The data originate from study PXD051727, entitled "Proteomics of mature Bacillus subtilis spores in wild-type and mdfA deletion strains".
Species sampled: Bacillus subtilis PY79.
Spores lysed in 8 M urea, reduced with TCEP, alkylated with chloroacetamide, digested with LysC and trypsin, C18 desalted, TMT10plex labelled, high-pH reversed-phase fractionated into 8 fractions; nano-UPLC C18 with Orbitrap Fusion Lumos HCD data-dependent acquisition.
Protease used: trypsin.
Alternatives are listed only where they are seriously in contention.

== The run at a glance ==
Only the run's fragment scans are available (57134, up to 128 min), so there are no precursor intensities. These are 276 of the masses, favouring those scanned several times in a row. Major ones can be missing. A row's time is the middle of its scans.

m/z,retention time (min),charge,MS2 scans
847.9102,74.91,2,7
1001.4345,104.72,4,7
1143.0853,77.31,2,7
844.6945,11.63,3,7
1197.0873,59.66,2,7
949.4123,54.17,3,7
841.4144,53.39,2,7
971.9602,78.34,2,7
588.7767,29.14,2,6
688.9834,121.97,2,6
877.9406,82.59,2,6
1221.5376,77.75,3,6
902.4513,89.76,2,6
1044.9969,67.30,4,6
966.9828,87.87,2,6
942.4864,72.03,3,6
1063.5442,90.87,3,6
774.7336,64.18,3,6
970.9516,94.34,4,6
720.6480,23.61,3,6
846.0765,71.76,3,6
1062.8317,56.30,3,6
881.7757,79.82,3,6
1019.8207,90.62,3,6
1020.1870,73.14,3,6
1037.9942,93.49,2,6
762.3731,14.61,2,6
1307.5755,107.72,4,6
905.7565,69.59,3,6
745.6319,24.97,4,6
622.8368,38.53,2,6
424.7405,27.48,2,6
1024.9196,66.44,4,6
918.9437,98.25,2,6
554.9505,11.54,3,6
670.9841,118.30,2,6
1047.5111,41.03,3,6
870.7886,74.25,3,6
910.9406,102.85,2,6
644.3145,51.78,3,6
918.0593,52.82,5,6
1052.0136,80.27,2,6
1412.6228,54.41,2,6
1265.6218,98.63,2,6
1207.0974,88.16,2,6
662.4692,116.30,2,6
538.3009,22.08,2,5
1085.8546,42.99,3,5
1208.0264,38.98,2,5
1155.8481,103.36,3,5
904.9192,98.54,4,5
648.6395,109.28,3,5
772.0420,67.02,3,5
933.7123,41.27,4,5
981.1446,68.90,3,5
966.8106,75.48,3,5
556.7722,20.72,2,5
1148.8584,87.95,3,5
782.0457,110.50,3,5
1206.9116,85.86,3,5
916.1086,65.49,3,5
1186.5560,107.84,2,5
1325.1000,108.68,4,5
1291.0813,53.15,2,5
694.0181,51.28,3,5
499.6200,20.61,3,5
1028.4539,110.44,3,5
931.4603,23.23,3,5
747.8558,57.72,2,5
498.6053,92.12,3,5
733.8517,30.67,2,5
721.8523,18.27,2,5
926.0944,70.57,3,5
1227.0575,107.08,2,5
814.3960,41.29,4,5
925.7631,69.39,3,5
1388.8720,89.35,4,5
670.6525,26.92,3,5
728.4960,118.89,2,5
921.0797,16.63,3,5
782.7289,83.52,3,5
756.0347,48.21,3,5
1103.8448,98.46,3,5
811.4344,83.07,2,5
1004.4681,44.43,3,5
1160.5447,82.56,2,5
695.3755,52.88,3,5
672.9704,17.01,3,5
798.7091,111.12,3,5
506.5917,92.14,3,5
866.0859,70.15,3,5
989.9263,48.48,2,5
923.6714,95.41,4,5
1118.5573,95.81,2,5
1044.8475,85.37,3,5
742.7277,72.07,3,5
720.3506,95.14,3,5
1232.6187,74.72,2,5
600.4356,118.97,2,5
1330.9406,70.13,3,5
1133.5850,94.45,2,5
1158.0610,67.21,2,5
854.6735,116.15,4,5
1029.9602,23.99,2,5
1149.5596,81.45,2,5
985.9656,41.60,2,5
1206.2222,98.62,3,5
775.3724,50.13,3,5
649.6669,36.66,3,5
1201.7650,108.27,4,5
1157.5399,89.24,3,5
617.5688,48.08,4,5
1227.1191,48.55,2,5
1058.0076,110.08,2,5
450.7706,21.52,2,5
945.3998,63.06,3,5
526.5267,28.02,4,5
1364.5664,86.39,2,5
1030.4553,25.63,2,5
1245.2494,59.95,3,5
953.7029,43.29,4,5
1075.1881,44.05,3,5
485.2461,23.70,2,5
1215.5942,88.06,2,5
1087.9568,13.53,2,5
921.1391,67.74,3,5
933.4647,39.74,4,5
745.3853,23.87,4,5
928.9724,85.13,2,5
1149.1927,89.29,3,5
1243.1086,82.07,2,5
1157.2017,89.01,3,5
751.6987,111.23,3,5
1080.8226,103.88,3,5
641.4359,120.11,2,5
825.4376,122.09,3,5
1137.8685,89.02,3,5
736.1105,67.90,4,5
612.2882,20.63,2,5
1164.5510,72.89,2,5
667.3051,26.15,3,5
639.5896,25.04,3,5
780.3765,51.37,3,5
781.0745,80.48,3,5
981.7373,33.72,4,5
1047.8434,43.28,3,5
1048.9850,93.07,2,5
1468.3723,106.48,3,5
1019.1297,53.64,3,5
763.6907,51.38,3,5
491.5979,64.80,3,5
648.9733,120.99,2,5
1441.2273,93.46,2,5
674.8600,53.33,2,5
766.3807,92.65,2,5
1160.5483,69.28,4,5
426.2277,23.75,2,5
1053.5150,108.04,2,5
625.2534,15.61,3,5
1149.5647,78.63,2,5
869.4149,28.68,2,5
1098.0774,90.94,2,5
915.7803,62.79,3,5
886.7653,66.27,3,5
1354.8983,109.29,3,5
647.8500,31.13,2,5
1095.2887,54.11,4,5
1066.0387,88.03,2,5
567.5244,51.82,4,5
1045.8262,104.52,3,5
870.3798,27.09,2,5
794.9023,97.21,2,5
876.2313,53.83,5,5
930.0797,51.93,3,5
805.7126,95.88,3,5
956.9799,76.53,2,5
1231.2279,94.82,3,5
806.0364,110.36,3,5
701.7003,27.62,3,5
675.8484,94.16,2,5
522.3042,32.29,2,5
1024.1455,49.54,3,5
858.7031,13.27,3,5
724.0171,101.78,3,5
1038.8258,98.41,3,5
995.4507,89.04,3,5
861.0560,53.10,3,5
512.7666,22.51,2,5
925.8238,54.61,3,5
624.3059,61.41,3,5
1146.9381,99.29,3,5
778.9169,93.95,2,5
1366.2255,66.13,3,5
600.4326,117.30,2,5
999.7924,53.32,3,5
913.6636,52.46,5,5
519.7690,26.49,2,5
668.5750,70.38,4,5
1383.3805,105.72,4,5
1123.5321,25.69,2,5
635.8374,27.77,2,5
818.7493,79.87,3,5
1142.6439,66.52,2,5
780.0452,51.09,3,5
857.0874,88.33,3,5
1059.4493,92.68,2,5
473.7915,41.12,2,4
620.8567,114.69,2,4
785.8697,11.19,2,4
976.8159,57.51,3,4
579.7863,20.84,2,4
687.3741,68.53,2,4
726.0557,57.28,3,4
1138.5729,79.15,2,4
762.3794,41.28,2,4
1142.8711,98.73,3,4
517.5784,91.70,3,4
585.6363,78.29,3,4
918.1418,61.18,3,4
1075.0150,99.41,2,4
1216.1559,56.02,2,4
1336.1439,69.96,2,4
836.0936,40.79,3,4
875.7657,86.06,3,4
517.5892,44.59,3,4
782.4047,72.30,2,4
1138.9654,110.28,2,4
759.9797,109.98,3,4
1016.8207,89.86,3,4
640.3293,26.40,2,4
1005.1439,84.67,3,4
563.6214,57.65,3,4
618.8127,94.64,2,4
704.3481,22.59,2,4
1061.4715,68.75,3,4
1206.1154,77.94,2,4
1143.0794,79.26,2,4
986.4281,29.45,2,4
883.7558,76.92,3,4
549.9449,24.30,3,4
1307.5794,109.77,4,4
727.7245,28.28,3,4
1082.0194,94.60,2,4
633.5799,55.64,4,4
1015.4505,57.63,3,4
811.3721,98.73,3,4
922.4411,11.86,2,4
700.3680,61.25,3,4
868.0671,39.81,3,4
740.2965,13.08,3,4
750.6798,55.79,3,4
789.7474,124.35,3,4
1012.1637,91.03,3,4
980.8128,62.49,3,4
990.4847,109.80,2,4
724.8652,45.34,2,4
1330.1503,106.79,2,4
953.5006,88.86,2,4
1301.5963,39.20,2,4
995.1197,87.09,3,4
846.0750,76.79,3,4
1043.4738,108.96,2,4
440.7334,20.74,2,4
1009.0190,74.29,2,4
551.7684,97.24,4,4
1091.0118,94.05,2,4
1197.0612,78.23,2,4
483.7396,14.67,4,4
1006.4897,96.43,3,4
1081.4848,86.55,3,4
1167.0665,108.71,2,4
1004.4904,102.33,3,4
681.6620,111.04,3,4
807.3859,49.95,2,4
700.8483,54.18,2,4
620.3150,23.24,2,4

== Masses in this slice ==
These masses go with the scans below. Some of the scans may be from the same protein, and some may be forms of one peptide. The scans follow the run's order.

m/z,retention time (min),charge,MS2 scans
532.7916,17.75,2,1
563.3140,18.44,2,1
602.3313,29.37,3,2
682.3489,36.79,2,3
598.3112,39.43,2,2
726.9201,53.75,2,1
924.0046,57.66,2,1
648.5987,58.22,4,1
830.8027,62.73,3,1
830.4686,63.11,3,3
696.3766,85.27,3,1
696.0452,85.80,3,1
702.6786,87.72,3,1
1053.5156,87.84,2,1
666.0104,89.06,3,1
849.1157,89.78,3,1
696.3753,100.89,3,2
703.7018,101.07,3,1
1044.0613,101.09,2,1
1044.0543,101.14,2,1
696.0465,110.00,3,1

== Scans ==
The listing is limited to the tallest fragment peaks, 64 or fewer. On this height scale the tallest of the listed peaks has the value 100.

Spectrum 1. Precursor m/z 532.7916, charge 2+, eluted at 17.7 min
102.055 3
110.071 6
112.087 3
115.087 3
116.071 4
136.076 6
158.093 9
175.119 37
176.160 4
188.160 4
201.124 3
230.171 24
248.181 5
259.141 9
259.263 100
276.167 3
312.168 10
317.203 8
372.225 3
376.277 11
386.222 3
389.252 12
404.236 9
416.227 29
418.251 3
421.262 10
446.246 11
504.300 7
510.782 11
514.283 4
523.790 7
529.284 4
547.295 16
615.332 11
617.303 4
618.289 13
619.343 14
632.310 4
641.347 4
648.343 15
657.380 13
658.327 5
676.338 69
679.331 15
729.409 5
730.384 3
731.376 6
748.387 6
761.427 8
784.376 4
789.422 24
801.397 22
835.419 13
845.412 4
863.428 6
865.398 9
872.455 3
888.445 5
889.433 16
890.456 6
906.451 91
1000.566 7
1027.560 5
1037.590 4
Peak annotations:
* 175.119 = y1
* 276.167 = y2
* 389.252 = y3
* 619.343 = y5
* 748.387 = y6
* 317.203 = b1
* 446.246 = b2
* 547.295 = b3
* 676.338 = b4
* 789.422 = b5
* 158.093 = y1-NH3
* 259.141 = y2-NH3
* 372.225 = y3-NH3
* 529.284 = b3-H2O
* 658.327 = b4-H2O
* 872.455 = b6-H2O
* 418.251 = a2
* 648.343 = a4
* 761.427 = a5
* 523.790 = p-H2O++
* 102.055 = imm E
* 112.087 = imm R-NH3
* 230.171 = intact tag
Candidate: [TMT6plex]-SETELTR
Confidence in the match: very strong, 99%
Protein: Probable glycine dehydrogenase (decarboxylating) subunit 1 (gcvPA, P54376)

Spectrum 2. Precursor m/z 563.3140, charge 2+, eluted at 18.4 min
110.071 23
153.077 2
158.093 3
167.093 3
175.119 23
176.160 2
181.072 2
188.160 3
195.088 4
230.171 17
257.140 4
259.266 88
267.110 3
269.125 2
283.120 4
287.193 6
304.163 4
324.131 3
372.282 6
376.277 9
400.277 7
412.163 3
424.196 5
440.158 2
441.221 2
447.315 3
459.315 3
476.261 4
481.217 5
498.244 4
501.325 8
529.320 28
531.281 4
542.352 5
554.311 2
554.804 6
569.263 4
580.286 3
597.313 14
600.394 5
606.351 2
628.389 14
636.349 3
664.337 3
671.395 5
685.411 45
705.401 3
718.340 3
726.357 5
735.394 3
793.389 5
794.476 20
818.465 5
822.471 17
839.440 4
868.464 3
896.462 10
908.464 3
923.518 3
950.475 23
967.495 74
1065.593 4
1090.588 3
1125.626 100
Peak annotations:
* 175.119 = y1
* 304.163 = y2
* 441.221 = y3
* 498.244 = y4
* 597.313 = y5
* 726.357 = y6
* 839.440 = y7
* 287.193 = b1
* 400.277 = b2
* 529.320 = b3
* 628.389 = b4
* 685.411 = b5
* 822.471 = b6
* 476.261 = b7++
* 158.093 = y1-NH3
* 424.196 = y3-NH3
* 481.217 = y4-NH3
* 580.286 = y5-NH3
* 372.282 = a2
* 501.325 = a3
* 600.394 = a4
* 794.476 = a6
* 554.311 = p-H2O++
* 554.804 = p-NH3++
* 1125.626 = p
* 324.131 = internal GHE
* 110.071 = imm H
* 230.171 = intact tag
Candidate: [TMT6plex]-GLEVGHER
Confidence in the match: very strong, 99%
Protein: Uncharacterized zinc protease YmxG (ymxG, Q04805)

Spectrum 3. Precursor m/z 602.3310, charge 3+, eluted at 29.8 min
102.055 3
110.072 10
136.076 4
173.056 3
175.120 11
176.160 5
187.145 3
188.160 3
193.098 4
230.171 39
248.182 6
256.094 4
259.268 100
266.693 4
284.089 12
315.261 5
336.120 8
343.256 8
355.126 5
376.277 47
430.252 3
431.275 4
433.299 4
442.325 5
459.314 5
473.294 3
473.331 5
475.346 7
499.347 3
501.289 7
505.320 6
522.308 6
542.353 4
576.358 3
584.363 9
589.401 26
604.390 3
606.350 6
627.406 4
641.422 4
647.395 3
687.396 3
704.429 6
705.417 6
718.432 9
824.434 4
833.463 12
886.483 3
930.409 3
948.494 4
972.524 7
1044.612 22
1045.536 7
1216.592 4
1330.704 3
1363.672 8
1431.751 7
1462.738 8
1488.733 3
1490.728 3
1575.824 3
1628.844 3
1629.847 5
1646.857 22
Peak annotations:
* 175.120 = y1
* 266.693 = y2++
* 589.401 = y3
* 704.429 = y4
* 833.463 = y5
* 948.494 = y6
* 1363.672 = y10
* 1462.738 = y11
* 343.256 = b1
* 442.325 = b2
* 499.347 = b3
* 627.406 = b4
* 972.524 = b7
* 1216.592 = b9
* 687.396 = y4-NH3
* 315.261 = a1
* 102.055 = imm E
* 230.171 = intact tag
Candidate: [TMT6plex]-LVGQTEDEN[Deamidated]GK[TMT6plex]R
Confidence in the match: very strong, 99%
Protein: Probable glycine dehydrogenase (decarboxylating) subunit 1 (gcvPA, P54376)

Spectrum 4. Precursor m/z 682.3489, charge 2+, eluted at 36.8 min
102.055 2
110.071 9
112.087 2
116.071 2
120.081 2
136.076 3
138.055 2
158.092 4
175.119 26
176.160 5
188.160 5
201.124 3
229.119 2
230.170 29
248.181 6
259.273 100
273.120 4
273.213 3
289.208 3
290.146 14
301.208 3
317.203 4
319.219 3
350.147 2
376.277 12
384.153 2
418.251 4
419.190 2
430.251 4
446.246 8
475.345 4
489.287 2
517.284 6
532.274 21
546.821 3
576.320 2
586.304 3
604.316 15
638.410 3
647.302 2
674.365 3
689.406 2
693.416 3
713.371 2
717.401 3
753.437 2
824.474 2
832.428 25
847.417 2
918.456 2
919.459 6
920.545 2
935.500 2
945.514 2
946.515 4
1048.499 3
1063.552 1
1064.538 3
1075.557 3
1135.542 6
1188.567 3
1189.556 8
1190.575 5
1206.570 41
Peak annotations:
* 175.119 = y1
* 290.146 = y2
* 419.190 = y3
* 532.274 = y4
* 647.302 = y5
* 847.417 = y7
* 918.456 = y8
* 317.203 = b1
* 446.246 = b2
* 517.284 = b3
* 604.316 = b4
* 717.401 = b5
* 832.428 = b6
* 945.514 = b7
* 158.092 = y1-NH3
* 273.120 = y2-NH3
* 586.304 = b4-H2O
* 289.208 = a1
* 418.251 = a2
* 489.287 = a3
* 576.320 = a4
* 689.406 = a5
* 102.055 = imm E
* 112.087 = imm R-NH3
* 230.170 = intact tag
Candidate: [TMT6plex]-SEASIDLEDR
Confidence in the match: very strong, 99%
Protein: D-alanine aminotransferase (dat, O07597)

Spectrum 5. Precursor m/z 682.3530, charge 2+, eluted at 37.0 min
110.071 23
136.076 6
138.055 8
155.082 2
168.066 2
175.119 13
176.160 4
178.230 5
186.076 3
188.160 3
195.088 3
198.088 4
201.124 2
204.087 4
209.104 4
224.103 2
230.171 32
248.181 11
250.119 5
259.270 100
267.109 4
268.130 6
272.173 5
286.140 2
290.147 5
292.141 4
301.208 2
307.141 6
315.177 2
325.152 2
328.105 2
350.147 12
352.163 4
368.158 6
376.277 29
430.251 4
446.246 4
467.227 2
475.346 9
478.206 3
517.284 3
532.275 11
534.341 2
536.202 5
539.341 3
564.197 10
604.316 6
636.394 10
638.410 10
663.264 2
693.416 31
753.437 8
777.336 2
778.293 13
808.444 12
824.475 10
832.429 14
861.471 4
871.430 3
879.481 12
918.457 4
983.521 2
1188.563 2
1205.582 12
Same precursor as scan 4 and at about the same time. The peaks in common include scan 4's b2, b3, b4, b6, y1, y2, y4 and y8.
Peak annotations:
* 175.119 = y1
* 290.147 = y2
* 532.275 = y4
* 918.457 = y8
* 446.246 = b2
* 517.284 = b3
* 604.316 = b4
* 832.429 = b6
* 230.171 = intact tag
Candidate: [TMT6plex]-SEASIDLEDR
Confidence in the match: strong, 90%
Protein: D-alanine aminotransferase (dat, O07597)

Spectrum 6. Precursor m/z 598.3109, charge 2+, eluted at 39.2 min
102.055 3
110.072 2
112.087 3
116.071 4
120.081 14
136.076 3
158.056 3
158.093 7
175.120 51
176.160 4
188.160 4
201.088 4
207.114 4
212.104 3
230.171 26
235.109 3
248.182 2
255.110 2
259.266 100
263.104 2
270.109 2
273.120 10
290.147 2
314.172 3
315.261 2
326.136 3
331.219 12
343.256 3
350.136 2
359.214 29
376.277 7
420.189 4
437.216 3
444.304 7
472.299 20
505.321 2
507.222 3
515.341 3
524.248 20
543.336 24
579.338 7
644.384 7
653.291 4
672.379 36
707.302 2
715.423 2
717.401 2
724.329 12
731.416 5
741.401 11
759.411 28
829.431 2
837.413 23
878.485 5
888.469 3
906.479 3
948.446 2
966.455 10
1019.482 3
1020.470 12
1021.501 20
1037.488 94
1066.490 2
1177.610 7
Peak annotations:
* 175.120 = y1
* 290.147 = y2
* 437.216 = y3
* 524.248 = y4
* 653.291 = y5
* 724.329 = y6
* 837.413 = y7
* 359.214 = b1
* 472.299 = b2
* 543.336 = b3
* 672.379 = b4
* 759.411 = b5
* 906.479 = b6
* 1021.501 = b7
* 158.093 = y1-NH3
* 273.120 = y2-NH3
* 420.189 = y3-NH3
* 507.222 = y4-NH3
* 707.302 = y6-NH3
* 741.401 = b5-H2O
* 888.469 = b6-H2O
* 331.219 = a1
* 444.304 = a2
* 515.341 = a3
* 644.384 = a4
* 731.416 = a5
* 878.485 = a6
* 201.088 = internal AE
* 207.114 = internal SF-CO
* 235.109 = internal SF
* 263.104 = internal FD
* 314.172 = internal IAE
* 350.136 = internal SFD
* 102.055 = imm E
* 112.087 = imm R-NH3
* 120.081 = imm F
* 230.171 = intact tag
Candidate: [TMT6plex]-EIAESFDR
Confidence in the match: very strong, 99%
Protein: Uncharacterized zinc protease YmxG (ymxG, Q04805)

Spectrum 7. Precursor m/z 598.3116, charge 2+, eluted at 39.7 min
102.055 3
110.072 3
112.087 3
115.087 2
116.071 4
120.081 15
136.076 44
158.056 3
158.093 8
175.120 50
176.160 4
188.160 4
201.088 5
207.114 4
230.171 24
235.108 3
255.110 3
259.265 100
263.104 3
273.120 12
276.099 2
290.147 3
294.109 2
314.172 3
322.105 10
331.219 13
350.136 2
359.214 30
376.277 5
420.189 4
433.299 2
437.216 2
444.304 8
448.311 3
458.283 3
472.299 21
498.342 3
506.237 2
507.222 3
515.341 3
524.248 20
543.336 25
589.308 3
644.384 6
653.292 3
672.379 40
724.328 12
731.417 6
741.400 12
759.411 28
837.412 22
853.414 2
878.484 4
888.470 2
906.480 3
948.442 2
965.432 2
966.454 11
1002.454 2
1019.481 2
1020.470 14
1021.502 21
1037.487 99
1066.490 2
Same precursor as scan 6. Recurring here: scan 6's b7, y1, y2, y3, y4, y5, y6 and y7.
Peak annotations:
* 175.120 = y1
* 290.147 = y2
* 437.216 = y3
* 524.248 = y4
* 653.292 = y5
* 724.328 = y6
* 837.412 = y7
* 359.214 = b1
* 472.299 = b2
* 543.336 = b3
* 672.379 = b4
* 759.411 = b5
* 906.480 = b6
* 1021.502 = b7
* 158.093 = y1-NH3
* 273.120 = y2-NH3
* 420.189 = y3-NH3
* 506.237 = y4-H2O
* 507.222 = y4-NH3
* 741.400 = b5-H2O
* 888.470 = b6-H2O
* 331.219 = a1
* 444.304 = a2
* 515.341 = a3
* 644.384 = a4
* 731.417 = a5
* 878.484 = a6
* 589.308 = p-H2O++
* 201.088 = internal AE
* 207.114 = internal SF-CO
* 235.108 = internal SF
* 263.104 = internal FD
* 314.172 = internal IAE
* 350.136 = internal SFD
* 102.055 = imm E
* 112.087 = imm R-NH3
* 120.081 = imm F
* 230.171 = intact tag
Candidate: [TMT6plex]-EIAESFDR
Confidence in the match: very strong, 99%
Protein: Uncharacterized zinc protease YmxG (ymxG, Q04805)

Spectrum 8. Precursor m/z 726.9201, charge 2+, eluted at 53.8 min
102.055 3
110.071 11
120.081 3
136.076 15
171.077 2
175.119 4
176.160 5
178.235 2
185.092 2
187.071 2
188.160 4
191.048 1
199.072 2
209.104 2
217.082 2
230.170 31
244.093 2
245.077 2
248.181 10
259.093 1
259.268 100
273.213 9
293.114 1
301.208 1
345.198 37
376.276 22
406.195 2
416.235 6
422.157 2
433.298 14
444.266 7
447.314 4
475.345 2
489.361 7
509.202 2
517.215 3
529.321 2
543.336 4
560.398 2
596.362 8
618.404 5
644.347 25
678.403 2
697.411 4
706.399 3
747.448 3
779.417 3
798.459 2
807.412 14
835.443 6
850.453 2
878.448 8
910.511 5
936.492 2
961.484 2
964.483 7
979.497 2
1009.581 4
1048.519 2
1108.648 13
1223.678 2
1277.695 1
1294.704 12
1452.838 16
Peak annotations:
* 376.276 = y1
* 489.361 = y2
* 618.404 = y3
* 747.448 = y4
* 910.511 = y5
* 1009.581 = y6
* 1108.648 = y7
* 345.198 = b1
* 444.266 = b2
* 543.336 = b3
* 706.399 = b4
* 835.443 = b5
* 964.483 = b6
* 678.403 = a4
* 936.492 = a6
* 1452.838 = p
* 422.157 = internal YEE
* 102.055 = imm E
* 136.076 = imm Y
* 230.170 = intact tag
Candidate: [TMT6plex]-N[Deamidated]VVYEEIK[TMT6plex]
Confidence in the match: very strong, 99%
Protein: Uncharacterized zinc protease YmxG (ymxG, Q04805)

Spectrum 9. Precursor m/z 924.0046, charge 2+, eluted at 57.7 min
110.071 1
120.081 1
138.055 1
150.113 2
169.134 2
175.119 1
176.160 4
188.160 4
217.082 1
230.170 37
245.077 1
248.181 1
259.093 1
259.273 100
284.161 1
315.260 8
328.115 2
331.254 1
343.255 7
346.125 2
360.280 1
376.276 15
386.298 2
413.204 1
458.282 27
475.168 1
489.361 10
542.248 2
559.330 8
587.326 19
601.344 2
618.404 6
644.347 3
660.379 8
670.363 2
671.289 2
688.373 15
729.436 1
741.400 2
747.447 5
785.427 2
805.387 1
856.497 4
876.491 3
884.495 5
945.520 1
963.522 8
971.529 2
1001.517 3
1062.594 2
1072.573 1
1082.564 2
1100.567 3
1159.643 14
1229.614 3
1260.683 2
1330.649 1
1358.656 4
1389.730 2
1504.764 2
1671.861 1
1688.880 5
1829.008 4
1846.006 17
Peak annotations:
* 376.276 = y1
* 489.361 = y2
* 618.404 = y3
* 747.447 = y4
* 876.491 = y5
* 963.522 = y6
* 1062.594 = y7
* 1159.643 = y8
* 1260.683 = y9
* 1389.730 = y10
* 1504.764 = y11
* 343.255 = b1
* 458.282 = b2
* 587.326 = b3
* 688.373 = b4
* 785.427 = b5
* 884.495 = b6
* 971.529 = b7
* 1100.567 = b8
* 1229.614 = b9
* 1358.656 = b10
* 729.436 = y4-H2O
* 945.520 = y6-H2O
* 670.363 = b4-H2O
* 1082.564 = b8-H2O
* 315.260 = a1
* 559.330 = a3
* 660.379 = a4
* 856.497 = a6
* 1072.573 = a8
* 217.082 = internal SE
* 245.077 = internal DE
* 259.093 = internal EE
* 284.161 = internal PVS
* 328.115 = internal DET-H2O
* 346.125 = internal DET
* 413.204 = internal PVSE
* 475.168 = internal SEEE
* 542.248 = internal PVSEE
* 671.289 = internal PVSEEE
* 230.170 = intact tag
Candidate: [TMT6plex]-LDETPVSEEELK[TMT6plex]
Confidence in the match: very strong, 99%
Protein: D-alanine aminotransferase (dat, O07597)

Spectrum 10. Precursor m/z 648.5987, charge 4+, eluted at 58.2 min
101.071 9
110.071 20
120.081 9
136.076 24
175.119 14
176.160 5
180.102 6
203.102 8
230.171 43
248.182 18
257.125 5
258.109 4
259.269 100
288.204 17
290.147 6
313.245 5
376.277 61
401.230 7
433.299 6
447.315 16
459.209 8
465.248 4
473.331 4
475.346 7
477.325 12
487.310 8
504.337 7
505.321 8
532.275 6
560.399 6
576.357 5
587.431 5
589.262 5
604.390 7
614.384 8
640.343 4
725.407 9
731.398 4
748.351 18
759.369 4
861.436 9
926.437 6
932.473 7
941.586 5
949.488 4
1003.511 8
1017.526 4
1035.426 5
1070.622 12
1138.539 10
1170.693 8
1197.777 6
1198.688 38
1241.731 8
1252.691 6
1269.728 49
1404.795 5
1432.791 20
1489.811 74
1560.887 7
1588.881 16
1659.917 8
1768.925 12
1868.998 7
Peak annotations:
* 175.119 = y1
* 288.204 = y2
* 532.275 = y4
* 748.351 = y6
* 861.436 = y7
* 932.473 = y8
* 1003.511 = y9
* 587.431 = b1
* 941.586 = b4
* 1070.622 = b5
* 1198.688 = b6
* 1269.728 = b7
* 1432.791 = b8
* 1489.811 = b9
* 1588.881 = b10
* 1659.917 = b11
* 1252.691 = b7-NH3
* 1170.693 = a6
* 1241.731 = a7
* 1404.795 = a8
* 1560.887 = a10
* 459.209 = internal ITDE
* 101.071 = imm Q
* 136.076 = imm Y
* 230.171 = intact tag
Candidate: [TMT6plex]-K[TMT6plex]PEQEQAYGVAAITDEDLR
Confidence in the match: very strong, 99%
Protein: D-alanine aminotransferase (dat, O07597)

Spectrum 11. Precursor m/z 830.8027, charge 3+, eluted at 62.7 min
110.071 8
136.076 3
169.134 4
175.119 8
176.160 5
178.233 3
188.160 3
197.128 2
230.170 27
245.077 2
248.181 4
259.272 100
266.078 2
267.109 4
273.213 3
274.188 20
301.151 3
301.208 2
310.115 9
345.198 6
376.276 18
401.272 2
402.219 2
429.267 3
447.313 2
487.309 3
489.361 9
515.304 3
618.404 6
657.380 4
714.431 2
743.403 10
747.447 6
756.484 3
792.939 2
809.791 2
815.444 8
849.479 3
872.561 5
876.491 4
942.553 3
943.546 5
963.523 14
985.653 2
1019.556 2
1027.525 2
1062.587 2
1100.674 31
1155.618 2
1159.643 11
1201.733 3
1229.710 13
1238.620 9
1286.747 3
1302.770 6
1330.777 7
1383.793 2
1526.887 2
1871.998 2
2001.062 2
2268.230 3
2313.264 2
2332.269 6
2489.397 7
Peak annotations:
* 376.276 = y1
* 489.361 = y2
* 618.404 = y3
* 747.447 = y4
* 876.491 = y5
* 963.523 = y6
* 1062.587 = y7
* 1159.643 = y8
* 345.198 = b1
* 402.219 = b2
* 515.304 = b3
* 872.561 = b4
* 985.653 = b5
* 1100.674 = b6
* 1229.710 = b7
* 1330.777 = b8
* 1526.887 = b10
* 1871.998 = b13
* 2001.062 = b14
* 487.309 = a3
* 1302.770 = a8
* 2489.397 = p
* 230.170 = intact tag
Candidate: [TMT6plex]-N[Deamidated]GIK[TMT6plex]LDETPVSEEELK[TMT6plex] isolated at M+1
Confidence in the match: strong, 90%
Protein: D-alanine aminotransferase (dat, O07597)

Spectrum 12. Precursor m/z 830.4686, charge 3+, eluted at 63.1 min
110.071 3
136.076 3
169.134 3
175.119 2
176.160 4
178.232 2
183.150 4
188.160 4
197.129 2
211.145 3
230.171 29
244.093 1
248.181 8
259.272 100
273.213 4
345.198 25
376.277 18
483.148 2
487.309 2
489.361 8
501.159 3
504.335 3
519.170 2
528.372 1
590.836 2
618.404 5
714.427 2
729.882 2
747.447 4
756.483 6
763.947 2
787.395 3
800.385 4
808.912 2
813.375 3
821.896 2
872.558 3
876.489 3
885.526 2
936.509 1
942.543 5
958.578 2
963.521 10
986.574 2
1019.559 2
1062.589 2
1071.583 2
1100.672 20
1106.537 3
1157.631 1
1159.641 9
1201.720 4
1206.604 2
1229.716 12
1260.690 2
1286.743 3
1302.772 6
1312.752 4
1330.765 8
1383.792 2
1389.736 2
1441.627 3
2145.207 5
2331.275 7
Compared with scan 9, the neutral mass is about 642.39 Da heavier. The peaks in common include that scan's y3, y4, y5, y6, y7, y8, y9 and y10. Shifted by that mass: that scan's b2 to 1100.672 (b6 here), b3 to 1229.716 (b7 here), b4 to 1330.765 (b8 here).
Peak annotations:
* 376.277 = y1
* 489.361 = y2
* 618.404 = y3
* 747.447 = y4
* 876.489 = y5
* 963.521 = y6
* 1062.589 = y7
* 1159.641 = y8
* 1260.690 = y9
* 1389.736 = y10
* 2145.207 = y15
* 345.198 = b1
* 872.558 = b4
* 1100.672 = b6
* 1229.716 = b7
* 1330.765 = b8
* 763.947 = b10++
* 936.509 = b13++
* 1312.752 = b8-H2O
* 487.309 = a3
* 1201.720 = a7
* 1302.772 = a8
* 528.372 = internal GIK[TMT6plex]
* 230.171 = intact tag
Candidate: [TMT6plex]-N[Deamidated]GIK[TMT6plex]LDETPVSEEELK[TMT6plex]
Confidence in the match: very strong, 99%
Protein: D-alanine aminotransferase (dat, O07597)

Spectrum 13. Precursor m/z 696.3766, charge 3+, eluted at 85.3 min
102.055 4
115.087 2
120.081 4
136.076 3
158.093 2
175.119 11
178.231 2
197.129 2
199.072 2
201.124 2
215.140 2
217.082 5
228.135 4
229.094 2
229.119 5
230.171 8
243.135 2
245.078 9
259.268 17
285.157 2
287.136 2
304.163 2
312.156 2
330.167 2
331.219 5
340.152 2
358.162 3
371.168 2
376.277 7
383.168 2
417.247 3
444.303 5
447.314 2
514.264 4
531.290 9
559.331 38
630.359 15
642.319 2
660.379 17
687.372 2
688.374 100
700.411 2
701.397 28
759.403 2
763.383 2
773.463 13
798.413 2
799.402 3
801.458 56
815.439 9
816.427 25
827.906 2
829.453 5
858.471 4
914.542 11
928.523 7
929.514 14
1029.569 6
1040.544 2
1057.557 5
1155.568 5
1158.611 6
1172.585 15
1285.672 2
Peak annotations:
* 175.119 = y1
* 304.163 = y2
* 417.247 = y3
* 531.290 = y4
* 630.359 = y5
* 701.397 = y6
* 815.439 = y7
* 928.523 = y8
* 1057.557 = y9
* 1172.585 = y10
* 1285.672 = y11
* 331.219 = b1
* 444.303 = b2
* 559.331 = b3
* 688.374 = b4
* 801.458 = b5
* 914.542 = b6
* 1029.569 = b7
* 1158.611 = b8
* 158.093 = y1-NH3
* 287.136 = y2-NH3
* 514.264 = y4-NH3
* 798.413 = y7-NH3
* 1040.544 = y9-NH3
* 1155.568 = y10-NH3
* 660.379 = a4
* 773.463 = a5
* 201.124 = internal LD-CO
* 215.140 = internal EI-CO
* 217.082 = internal DE-CO
* 228.135 = internal LN
* 229.119 = internal LD
* 243.135 = internal EI
* 245.078 = internal DE
* 285.157 = internal NAV
* 340.152 = internal LDE-H2O
* 358.162 = internal LDE
* 102.055 = imm E
* 230.171 = intact tag
Candidate: [TMT6plex]-TLDEIIN[Deamidated]ELNAVNLER isolated at M+1
Confidence in the match: strong, 90%
Protein: Uncharacterized zinc protease YmxG (ymxG, Q04805)

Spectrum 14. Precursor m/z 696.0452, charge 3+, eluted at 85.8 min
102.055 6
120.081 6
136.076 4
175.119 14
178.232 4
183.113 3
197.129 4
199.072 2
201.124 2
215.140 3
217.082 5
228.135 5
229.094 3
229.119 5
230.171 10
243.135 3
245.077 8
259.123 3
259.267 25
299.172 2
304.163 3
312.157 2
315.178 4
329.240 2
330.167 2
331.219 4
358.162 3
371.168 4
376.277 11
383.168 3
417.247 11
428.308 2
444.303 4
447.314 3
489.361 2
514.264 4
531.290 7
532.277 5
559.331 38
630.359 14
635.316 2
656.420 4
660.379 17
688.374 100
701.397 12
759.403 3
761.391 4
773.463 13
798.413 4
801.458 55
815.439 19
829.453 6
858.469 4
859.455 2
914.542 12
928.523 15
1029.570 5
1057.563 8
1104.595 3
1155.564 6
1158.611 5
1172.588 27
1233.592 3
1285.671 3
Peak annotations:
* 175.119 = y1
* 304.163 = y2
* 417.247 = y3
* 531.290 = y4
* 630.359 = y5
* 701.397 = y6
* 815.439 = y7
* 928.523 = y8
* 1057.563 = y9
* 1172.588 = y10
* 1285.671 = y11
* 331.219 = b1
* 444.303 = b2
* 559.331 = b3
* 688.374 = b4
* 801.458 = b5
* 914.542 = b6
* 1029.570 = b7
* 1158.611 = b8
* 514.264 = y4-NH3
* 798.413 = y7-NH3
* 1155.564 = y10-NH3
* 660.379 = a4
* 773.463 = a5
* 201.124 = internal LD-CO
* 215.140 = internal EI-CO
* 217.082 = internal DE-CO
* 228.135 = internal LN
* 229.119 = internal LD
* 243.135 = internal EI
* 245.077 = internal DE
* 299.172 = internal LNA
* 358.162 = internal LDE
* 102.055 = imm E
* 230.171 = intact tag
Candidate: [TMT6plex]-TLDEIIN[Deamidated]ELNAVNLER
Confidence in the match: very strong, 99%
Protein: Uncharacterized zinc protease YmxG (ymxG, Q04805)

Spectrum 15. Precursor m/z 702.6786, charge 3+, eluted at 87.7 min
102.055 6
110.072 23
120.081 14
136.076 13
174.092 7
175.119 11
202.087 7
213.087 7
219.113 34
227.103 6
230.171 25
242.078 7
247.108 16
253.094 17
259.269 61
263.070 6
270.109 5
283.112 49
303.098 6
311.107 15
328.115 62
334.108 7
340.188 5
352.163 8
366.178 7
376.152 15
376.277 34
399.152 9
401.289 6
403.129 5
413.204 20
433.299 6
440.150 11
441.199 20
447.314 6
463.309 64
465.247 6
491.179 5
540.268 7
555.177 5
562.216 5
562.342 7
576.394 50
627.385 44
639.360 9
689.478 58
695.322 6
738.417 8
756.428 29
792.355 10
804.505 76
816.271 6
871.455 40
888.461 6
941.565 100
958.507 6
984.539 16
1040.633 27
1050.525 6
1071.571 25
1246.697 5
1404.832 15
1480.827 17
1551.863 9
Peak annotations:
* 376.277 = y1
* 463.309 = y2
* 576.394 = y3
* 689.478 = y4
* 804.505 = y5
* 941.565 = y6
* 1040.633 = y7
* 1480.827 = y11
* 1551.863 = y12
* 311.107 = b2
* 440.150 = b3
* 555.177 = b4
* 247.108 = b2-CH4SO
* 376.152 = b3-CH4SO
* 491.179 = b4-CH4SO
* 562.216 = b5-CH4SO
* 283.112 = a2
* 213.087 = internal PD
* 253.094 = internal HD
* 328.115 = internal PDD
* 352.163 = internal VHD
* 366.178 = internal HDL
* 399.152 = internal DAPD
* 441.199 = internal PDDI
* 465.247 = internal DIVH
* 540.268 = internal PDDIV
* 102.055 = imm E
* 110.072 = imm H
* 136.076 = imm Y
* 230.171 = intact tag
Candidate: M[Oxidation]YEDAPDDIVHDLLSK[TMT6plex]
Confidence in the match: very strong, 99%
Protein: Uncharacterized zinc protease YmxG (ymxG, Q04805)

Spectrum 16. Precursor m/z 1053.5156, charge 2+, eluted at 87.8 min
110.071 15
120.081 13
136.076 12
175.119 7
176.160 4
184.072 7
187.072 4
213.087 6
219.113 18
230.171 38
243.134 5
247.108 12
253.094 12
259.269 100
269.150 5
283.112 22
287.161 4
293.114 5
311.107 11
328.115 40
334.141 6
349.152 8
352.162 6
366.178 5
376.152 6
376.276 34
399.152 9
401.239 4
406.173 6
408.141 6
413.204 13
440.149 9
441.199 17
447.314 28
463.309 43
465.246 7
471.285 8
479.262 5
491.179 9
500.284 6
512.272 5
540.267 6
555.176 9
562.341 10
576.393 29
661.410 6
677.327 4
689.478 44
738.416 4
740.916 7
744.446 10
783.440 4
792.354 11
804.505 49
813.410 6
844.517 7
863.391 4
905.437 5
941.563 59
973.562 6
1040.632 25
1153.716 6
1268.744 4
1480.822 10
Same neutral mass as scan 15, in a different charge state and at about the same time. Recurring here: scan 15's y1, y2, y3, y4, y5, y6, y7 and y11.
Peak annotations:
* 376.276 = y1
* 463.309 = y2
* 576.393 = y3
* 689.478 = y4
* 804.505 = y5
* 941.563 = y6
* 1040.632 = y7
* 1153.716 = y8
* 1268.744 = y9
* 1480.822 = y11
* 740.916 = y11++
* 311.107 = b2
* 440.149 = b3
* 555.176 = b4
* 247.108 = b2-CH4SO
* 376.152 = b3-CH4SO
* 491.179 = b4-CH4SO
* 283.112 = a2
* 187.072 = internal DA
* 213.087 = internal PD
* 253.094 = internal HD
* 293.114 = internal YE
* 328.115 = internal PDD
* 352.162 = internal VHD
* 366.178 = internal HDL
* 399.152 = internal DAPD
* 408.141 = internal YED
* 441.199 = internal PDDI
* 465.246 = internal DIVH
* 479.262 = internal HDLL
* 540.267 = internal PDDIV
* 677.327 = internal PDDIVH
* 110.071 = imm H
* 136.076 = imm Y
* 230.171 = intact tag
Candidate: M[Oxidation]YEDAPDDIVHDLLSK[TMT6plex]
Confidence in the match: very strong, 99%
Protein: Uncharacterized zinc protease YmxG (ymxG, Q04805)

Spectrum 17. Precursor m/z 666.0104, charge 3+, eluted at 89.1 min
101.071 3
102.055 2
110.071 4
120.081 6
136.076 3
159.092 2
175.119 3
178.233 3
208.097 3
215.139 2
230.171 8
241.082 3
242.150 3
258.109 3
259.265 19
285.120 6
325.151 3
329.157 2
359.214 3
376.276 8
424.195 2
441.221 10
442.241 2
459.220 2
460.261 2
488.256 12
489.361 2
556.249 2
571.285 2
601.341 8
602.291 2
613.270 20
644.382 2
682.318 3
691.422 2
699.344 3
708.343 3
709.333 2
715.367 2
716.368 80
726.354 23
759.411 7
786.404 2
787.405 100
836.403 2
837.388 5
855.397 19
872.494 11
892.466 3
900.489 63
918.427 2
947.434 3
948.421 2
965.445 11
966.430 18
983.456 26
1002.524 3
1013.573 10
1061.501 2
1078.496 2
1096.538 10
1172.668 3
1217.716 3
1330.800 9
Peak annotations:
* 285.120 = y2
* 441.221 = y3
* 556.249 = y4
* 613.270 = y5
* 726.354 = y6
* 855.397 = y7
* 983.456 = y8
* 1096.538 = y9
* 359.214 = b1
* 488.256 = b2
* 601.341 = b3
* 716.368 = b4
* 787.405 = b5
* 900.489 = b6
* 1013.573 = b7
* 424.195 = y3-NH3
* 708.343 = y6-H2O
* 709.333 = y6-NH3
* 837.388 = y7-H2O
* 965.445 = y8-H2O
* 966.430 = y8-NH3
* 460.261 = a2
* 759.411 = a5
* 872.494 = a6
* 242.150 = internal IQ
* 258.109 = internal QE
* 329.157 = internal GDR
* 442.241 = internal LGDR
* 101.071 = imm Q
* 102.055 = imm E
* 110.071 = imm H
* 230.171 = intact tag
Candidate: [TMT6plex]-EEIDALIQELGDRHE
Confidence in the match: very strong, 99%
Protein: Probable glycine dehydrogenase (decarboxylating) subunit 1 (gcvPA, P54376)

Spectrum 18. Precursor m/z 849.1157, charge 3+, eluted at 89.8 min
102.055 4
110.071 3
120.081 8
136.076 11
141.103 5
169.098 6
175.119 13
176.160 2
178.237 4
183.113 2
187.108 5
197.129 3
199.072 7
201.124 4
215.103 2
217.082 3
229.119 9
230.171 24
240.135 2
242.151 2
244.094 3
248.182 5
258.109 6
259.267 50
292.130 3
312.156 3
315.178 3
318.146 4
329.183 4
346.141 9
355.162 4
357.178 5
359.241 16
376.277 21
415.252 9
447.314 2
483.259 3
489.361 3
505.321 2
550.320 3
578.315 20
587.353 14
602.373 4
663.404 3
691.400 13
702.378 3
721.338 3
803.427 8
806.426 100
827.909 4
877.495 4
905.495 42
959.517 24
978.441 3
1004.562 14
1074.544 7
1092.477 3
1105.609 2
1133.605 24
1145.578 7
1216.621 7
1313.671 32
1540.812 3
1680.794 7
Peak annotations:
* 175.119 = y1
* 359.241 = y3
* 587.353 = y5
* 702.378 = y6
* 803.427 = y7
* 959.517 = y9
* 1074.544 = y10
* 1145.578 = y11
* 1216.621 = y12
* 1313.671 = y13
* 415.252 = b2
* 578.315 = b3
* 691.400 = b4
* 806.426 = b5
* 905.495 = b6
* 1004.562 = b7
* 1133.605 = b8
* 550.320 = a3
* 663.404 = a4
* 877.495 = a6
* 1105.609 = a8
* 141.103 = internal PA-CO
* 169.098 = internal PA
* 183.113 = internal VT-H2O
* 187.108 = internal DV-CO
* 197.129 = internal VP
* 199.072 = internal TD-H2O
* 201.124 = internal VT
* 215.103 = internal DV
* 217.082 = internal TD
* 229.119 = internal ID
* 240.135 = internal PAA
* 244.094 = internal ADG
* 258.109 = internal AAD
* 292.130 = internal QY
* 355.162 = internal PAAD
* 102.055 = imm E
* 136.076 = imm Y
* 230.171 = intact tag
Candidate: [TMT6plex]-GQYIDVVEVPAADGVTDLDALR
Confidence in the match: very strong, 99%
Protein: Probable glycine dehydrogenase (decarboxylating) subunit 1 (gcvPA, P54376)

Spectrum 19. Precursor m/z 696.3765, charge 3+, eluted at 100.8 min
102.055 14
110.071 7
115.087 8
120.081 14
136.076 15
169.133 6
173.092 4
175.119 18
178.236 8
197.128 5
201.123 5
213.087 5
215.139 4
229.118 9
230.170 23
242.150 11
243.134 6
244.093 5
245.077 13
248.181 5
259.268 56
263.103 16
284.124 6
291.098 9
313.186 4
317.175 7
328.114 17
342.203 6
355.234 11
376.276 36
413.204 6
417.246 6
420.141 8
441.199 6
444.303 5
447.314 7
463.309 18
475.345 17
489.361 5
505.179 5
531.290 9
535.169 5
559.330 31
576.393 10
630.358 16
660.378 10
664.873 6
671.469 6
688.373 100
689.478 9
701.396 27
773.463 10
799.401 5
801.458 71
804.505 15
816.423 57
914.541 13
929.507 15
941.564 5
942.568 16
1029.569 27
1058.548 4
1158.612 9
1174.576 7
Against scan 14, the neutral mass is about 0.99 Da heavier. Shared peaks include scan 14's b6, b7, b8, y1, y3, y4, y5 and y6. Moved by the same mass: scan 14's y7 to 816.423, y8 to 929.507, y9 to 1058.548.
Peak annotations:
* 175.119 = y1
* 417.246 = y3
* 531.290 = y4
* 630.358 = y5
* 701.396 = y6
* 816.423 = y7
* 929.507 = y8
* 1058.548 = y9
* 444.303 = b2
* 559.330 = b3
* 688.373 = b4
* 801.458 = b5
* 914.541 = b6
* 1029.569 = b7
* 1158.612 = b8
* 799.401 = y7-NH3
* 660.378 = a4
* 773.463 = a5
* 201.123 = internal LD-CO
* 215.139 = internal EI-CO
* 229.118 = internal LD
* 243.134 = internal EI
* 245.077 = internal DE
* 342.203 = internal IIN[Deamidated]
* 102.055 = imm E
* 230.170 = intact tag
Candidate: [TMT6plex]-TLDEIIN[Deamidated]ELN[Deamidated]AVNLER
Confidence in the match: very strong, 98%
Protein: Uncharacterized zinc protease YmxG (ymxG, Q04805)

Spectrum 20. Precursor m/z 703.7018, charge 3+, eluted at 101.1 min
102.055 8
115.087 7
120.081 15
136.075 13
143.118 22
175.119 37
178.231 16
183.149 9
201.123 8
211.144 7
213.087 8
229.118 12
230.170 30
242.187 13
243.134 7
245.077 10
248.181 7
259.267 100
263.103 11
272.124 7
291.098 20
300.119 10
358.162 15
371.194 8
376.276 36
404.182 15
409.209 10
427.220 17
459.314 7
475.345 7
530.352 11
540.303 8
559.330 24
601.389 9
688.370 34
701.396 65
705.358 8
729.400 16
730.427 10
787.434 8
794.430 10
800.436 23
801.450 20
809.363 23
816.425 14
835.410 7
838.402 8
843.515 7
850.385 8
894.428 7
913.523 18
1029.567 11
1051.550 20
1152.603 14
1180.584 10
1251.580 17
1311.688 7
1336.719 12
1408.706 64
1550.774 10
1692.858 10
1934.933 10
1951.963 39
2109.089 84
Peak annotations: -
Candidate: none found

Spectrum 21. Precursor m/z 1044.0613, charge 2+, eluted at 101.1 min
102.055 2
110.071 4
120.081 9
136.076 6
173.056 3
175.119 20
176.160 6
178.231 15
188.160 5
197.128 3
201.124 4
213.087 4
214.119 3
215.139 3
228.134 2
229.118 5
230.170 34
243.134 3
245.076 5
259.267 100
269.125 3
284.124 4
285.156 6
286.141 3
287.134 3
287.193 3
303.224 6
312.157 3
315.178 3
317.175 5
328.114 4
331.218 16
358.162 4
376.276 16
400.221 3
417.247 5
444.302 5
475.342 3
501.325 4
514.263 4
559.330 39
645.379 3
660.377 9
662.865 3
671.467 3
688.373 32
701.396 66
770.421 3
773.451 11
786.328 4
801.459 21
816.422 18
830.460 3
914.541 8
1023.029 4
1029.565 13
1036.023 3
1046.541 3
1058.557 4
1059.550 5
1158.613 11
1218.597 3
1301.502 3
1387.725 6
Same neutral mass as scan 19, in a different charge state and at about the same time. Shared peaks include that scan's b6, b7, b8, y1, y3, y6, y7 and y9.
Peak annotations:
* 175.119 = y1
* 417.247 = y3
* 701.396 = y6
* 816.422 = y7
* 1058.557 = y9
* 331.218 = b1
* 444.302 = b2
* 559.330 = b3
* 688.373 = b4
* 801.459 = b5
* 914.541 = b6
* 1029.565 = b7
* 1158.613 = b8
* 287.134 = y2-NH3
* 400.221 = y3-NH3
* 514.263 = y4-NH3
* 303.224 = a1
* 660.377 = a4
* 201.124 = internal LD-CO
* 214.119 = internal VN
* 215.139 = internal EI-CO
* 228.134 = internal NL
* 229.118 = internal LD
* 243.134 = internal EI
* 245.076 = internal DE
* 285.156 = internal AVN
* 286.141 = internal N[Deamidated]AV
* 358.162 = internal LDE
* 102.055 = imm E
* 230.170 = intact tag
Candidate: [TMT6plex]-TLDEIIN[Deamidated]ELN[Deamidated]AVNLER
Confidence in the match: very strong, 98%
Protein: Uncharacterized zinc protease YmxG (ymxG, Q04805)

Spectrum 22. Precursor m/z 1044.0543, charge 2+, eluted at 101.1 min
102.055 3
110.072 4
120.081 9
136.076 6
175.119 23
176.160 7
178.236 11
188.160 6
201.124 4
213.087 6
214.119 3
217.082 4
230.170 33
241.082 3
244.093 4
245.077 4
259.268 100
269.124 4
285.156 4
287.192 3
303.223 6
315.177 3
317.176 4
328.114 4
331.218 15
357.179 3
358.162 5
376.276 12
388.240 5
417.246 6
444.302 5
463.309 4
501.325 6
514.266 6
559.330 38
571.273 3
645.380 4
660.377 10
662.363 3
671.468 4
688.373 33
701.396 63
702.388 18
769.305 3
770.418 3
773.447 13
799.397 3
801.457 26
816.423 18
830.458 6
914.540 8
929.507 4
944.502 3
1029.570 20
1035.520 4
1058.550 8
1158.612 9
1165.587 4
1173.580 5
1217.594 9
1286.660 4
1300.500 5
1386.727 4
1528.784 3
The same neutral mass as scan 19, in a different charge state and at about the same time. Shared peaks include scan 19's b7, b8, y1, y3, y6, y7, y8 and y9.
Peak annotations:
* 175.119 = y1
* 417.246 = y3
* 701.396 = y6
* 816.423 = y7
* 929.507 = y8
* 1058.550 = y9
* 1173.580 = y10
* 1286.660 = y11
* 1528.784 = y13
* 331.218 = b1
* 444.302 = b2
* 559.330 = b3
* 688.373 = b4
* 801.457 = b5
* 914.540 = b6
* 1029.570 = b7
* 1158.612 = b8
* 1386.727 = b10
* 514.266 = y4-NH3
* 799.397 = y7-NH3
* 303.223 = a1
* 660.377 = a4
* 214.119 = internal VN
* 217.082 = internal DE-CO
* 245.077 = internal DE
* 285.156 = internal AVN
* 357.179 = internal NLE
* 358.162 = internal LDE
* 102.055 = imm E
* 230.170 = intact tag
Candidate: [TMT6plex]-TLDEIIN[Deamidated]ELN[Deamidated]AVNLER
Confidence in the match: very strong, 99%
Protein: Uncharacterized zinc protease YmxG (ymxG, Q04805)

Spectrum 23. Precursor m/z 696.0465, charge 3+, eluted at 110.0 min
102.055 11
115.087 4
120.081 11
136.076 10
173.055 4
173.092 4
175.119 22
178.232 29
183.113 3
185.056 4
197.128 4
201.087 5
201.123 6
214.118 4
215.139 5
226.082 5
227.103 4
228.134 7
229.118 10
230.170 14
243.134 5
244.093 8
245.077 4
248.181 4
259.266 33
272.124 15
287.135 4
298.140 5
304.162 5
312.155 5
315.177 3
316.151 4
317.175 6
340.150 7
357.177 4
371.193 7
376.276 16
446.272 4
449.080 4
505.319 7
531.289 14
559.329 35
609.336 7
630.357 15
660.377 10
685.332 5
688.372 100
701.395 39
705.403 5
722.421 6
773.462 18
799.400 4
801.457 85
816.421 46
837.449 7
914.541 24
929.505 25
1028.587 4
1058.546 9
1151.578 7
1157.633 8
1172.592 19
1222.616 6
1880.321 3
Same precursor as scan 14, but 24 min later. A modification may sit on another residue here, which would move the fragments between the two sites. Recurring here: scan 14's b5, b6, y1, y2, y4, y5, y6 and y10.
Peak annotations:
* 175.119 = y1
* 304.162 = y2
* 531.289 = y4
* 630.357 = y5
* 701.395 = y6
* 816.421 = y7
* 929.505 = y8
* 1058.546 = y9
* 1172.592 = y10
* 559.329 = b3
* 688.372 = b4
* 801.457 = b5
* 914.541 = b6
* 1028.587 = b7
* 1157.633 = b8
* 287.135 = y2-NH3
* 799.400 = y7-NH3
* 660.377 = a4
* 773.462 = a5
* 201.123 = internal LD-CO
* 214.118 = internal VN
* 215.139 = internal EI-CO
* 226.082 = internal NE-H2O
* 228.134 = internal IN
* 229.118 = internal LD
* 243.134 = internal EI
* 244.093 = internal NE
* 245.077 = internal DE
* 357.177 = internal INE
* 102.055 = imm E
* 230.170 = intact tag
Candidate: [TMT6plex]-TLDEIINELN[Deamidated]AVNLER
Confidence in the match: very strong, 99%
Protein: Uncharacterized zinc protease YmxG (ymxG, Q04805)

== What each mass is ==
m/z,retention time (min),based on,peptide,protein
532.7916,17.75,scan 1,[TMT6plex]-SETELTR,gcvPA
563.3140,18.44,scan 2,[TMT6plex]-GLEVGHER,ymxG
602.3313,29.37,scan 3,[TMT6plex]-LVGQTEDEN[Deamidated]GK[TMT6plex]R,gcvPA
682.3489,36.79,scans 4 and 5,[TMT6plex]-SEASIDLEDR,dat
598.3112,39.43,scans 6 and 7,[TMT6plex]-EIAESFDR,ymxG
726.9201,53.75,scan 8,[TMT6plex]-N[Deamidated]VVYEEIK[TMT6plex],ymxG
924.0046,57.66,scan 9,[TMT6plex]-LDETPVSEEELK[TMT6plex],dat
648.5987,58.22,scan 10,[TMT6plex]-K[TMT6plex]PEQEQAYGVAAITDEDLR,dat
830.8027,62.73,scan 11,[TMT6plex]-N[Deamidated]GIK[TMT6plex]LDETPVSEEELK[TMT6plex] isolated at M+1,dat
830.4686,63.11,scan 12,[TMT6plex]-N[Deamidated]GIK[TMT6plex]LDETPVSEEELK[TMT6plex],dat
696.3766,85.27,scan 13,[TMT6plex]-TLDEIIN[Deamidated]ELNAVNLER isolated at M+1,ymxG
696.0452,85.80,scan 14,[TMT6plex]-TLDEIIN[Deamidated]ELNAVNLER,ymxG
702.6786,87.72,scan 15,M[Oxidation]YEDAPDDIVHDLLSK[TMT6plex],ymxG
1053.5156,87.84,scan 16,M[Oxidation]YEDAPDDIVHDLLSK[TMT6plex],ymxG
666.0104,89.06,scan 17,[TMT6plex]-EEIDALIQELGDRHE,gcvPA
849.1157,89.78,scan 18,[TMT6plex]-GQYIDVVEVPAADGVTDLDALR,gcvPA
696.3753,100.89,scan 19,[TMT6plex]-TLDEIIN[Deamidated]ELN[Deamidated]AVNLER,ymxG
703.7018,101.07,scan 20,unknown,-
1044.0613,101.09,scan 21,[TMT6plex]-TLDEIIN[Deamidated]ELN[Deamidated]AVNLER,ymxG
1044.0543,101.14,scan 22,[TMT6plex]-TLDEIIN[Deamidated]ELN[Deamidated]AVNLER,ymxG
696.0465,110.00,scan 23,[TMT6plex]-TLDEIINELN[Deamidated]AVNLER,ymxG

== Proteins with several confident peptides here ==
- Scans 1, 3, 17 and 18: 4 peptides of Probable glycine dehydrogenase (decarboxylating) subunit 1 (gcvPA, P54376). These scans cover residues 49-55, 178-199, 295-306 and 434-448 of its 448 residues.
- Scans 2, 6, 7, 8, 13, 14, 15, 16, 19, 21, 22 and 23: 5 peptides of Uncharacterized zinc protease YmxG (ymxG, Q04805). These scans cover residues 63-70, 121-144, 243-250 and 368-383 of its 409 residues.
- Scans 4, 5, 9, 10, 11 and 12: 4 peptides of D-alanine aminotransferase (dat, O07597). These scans cover residues 13-22, 119-137 and 215-230 of its 282 residues.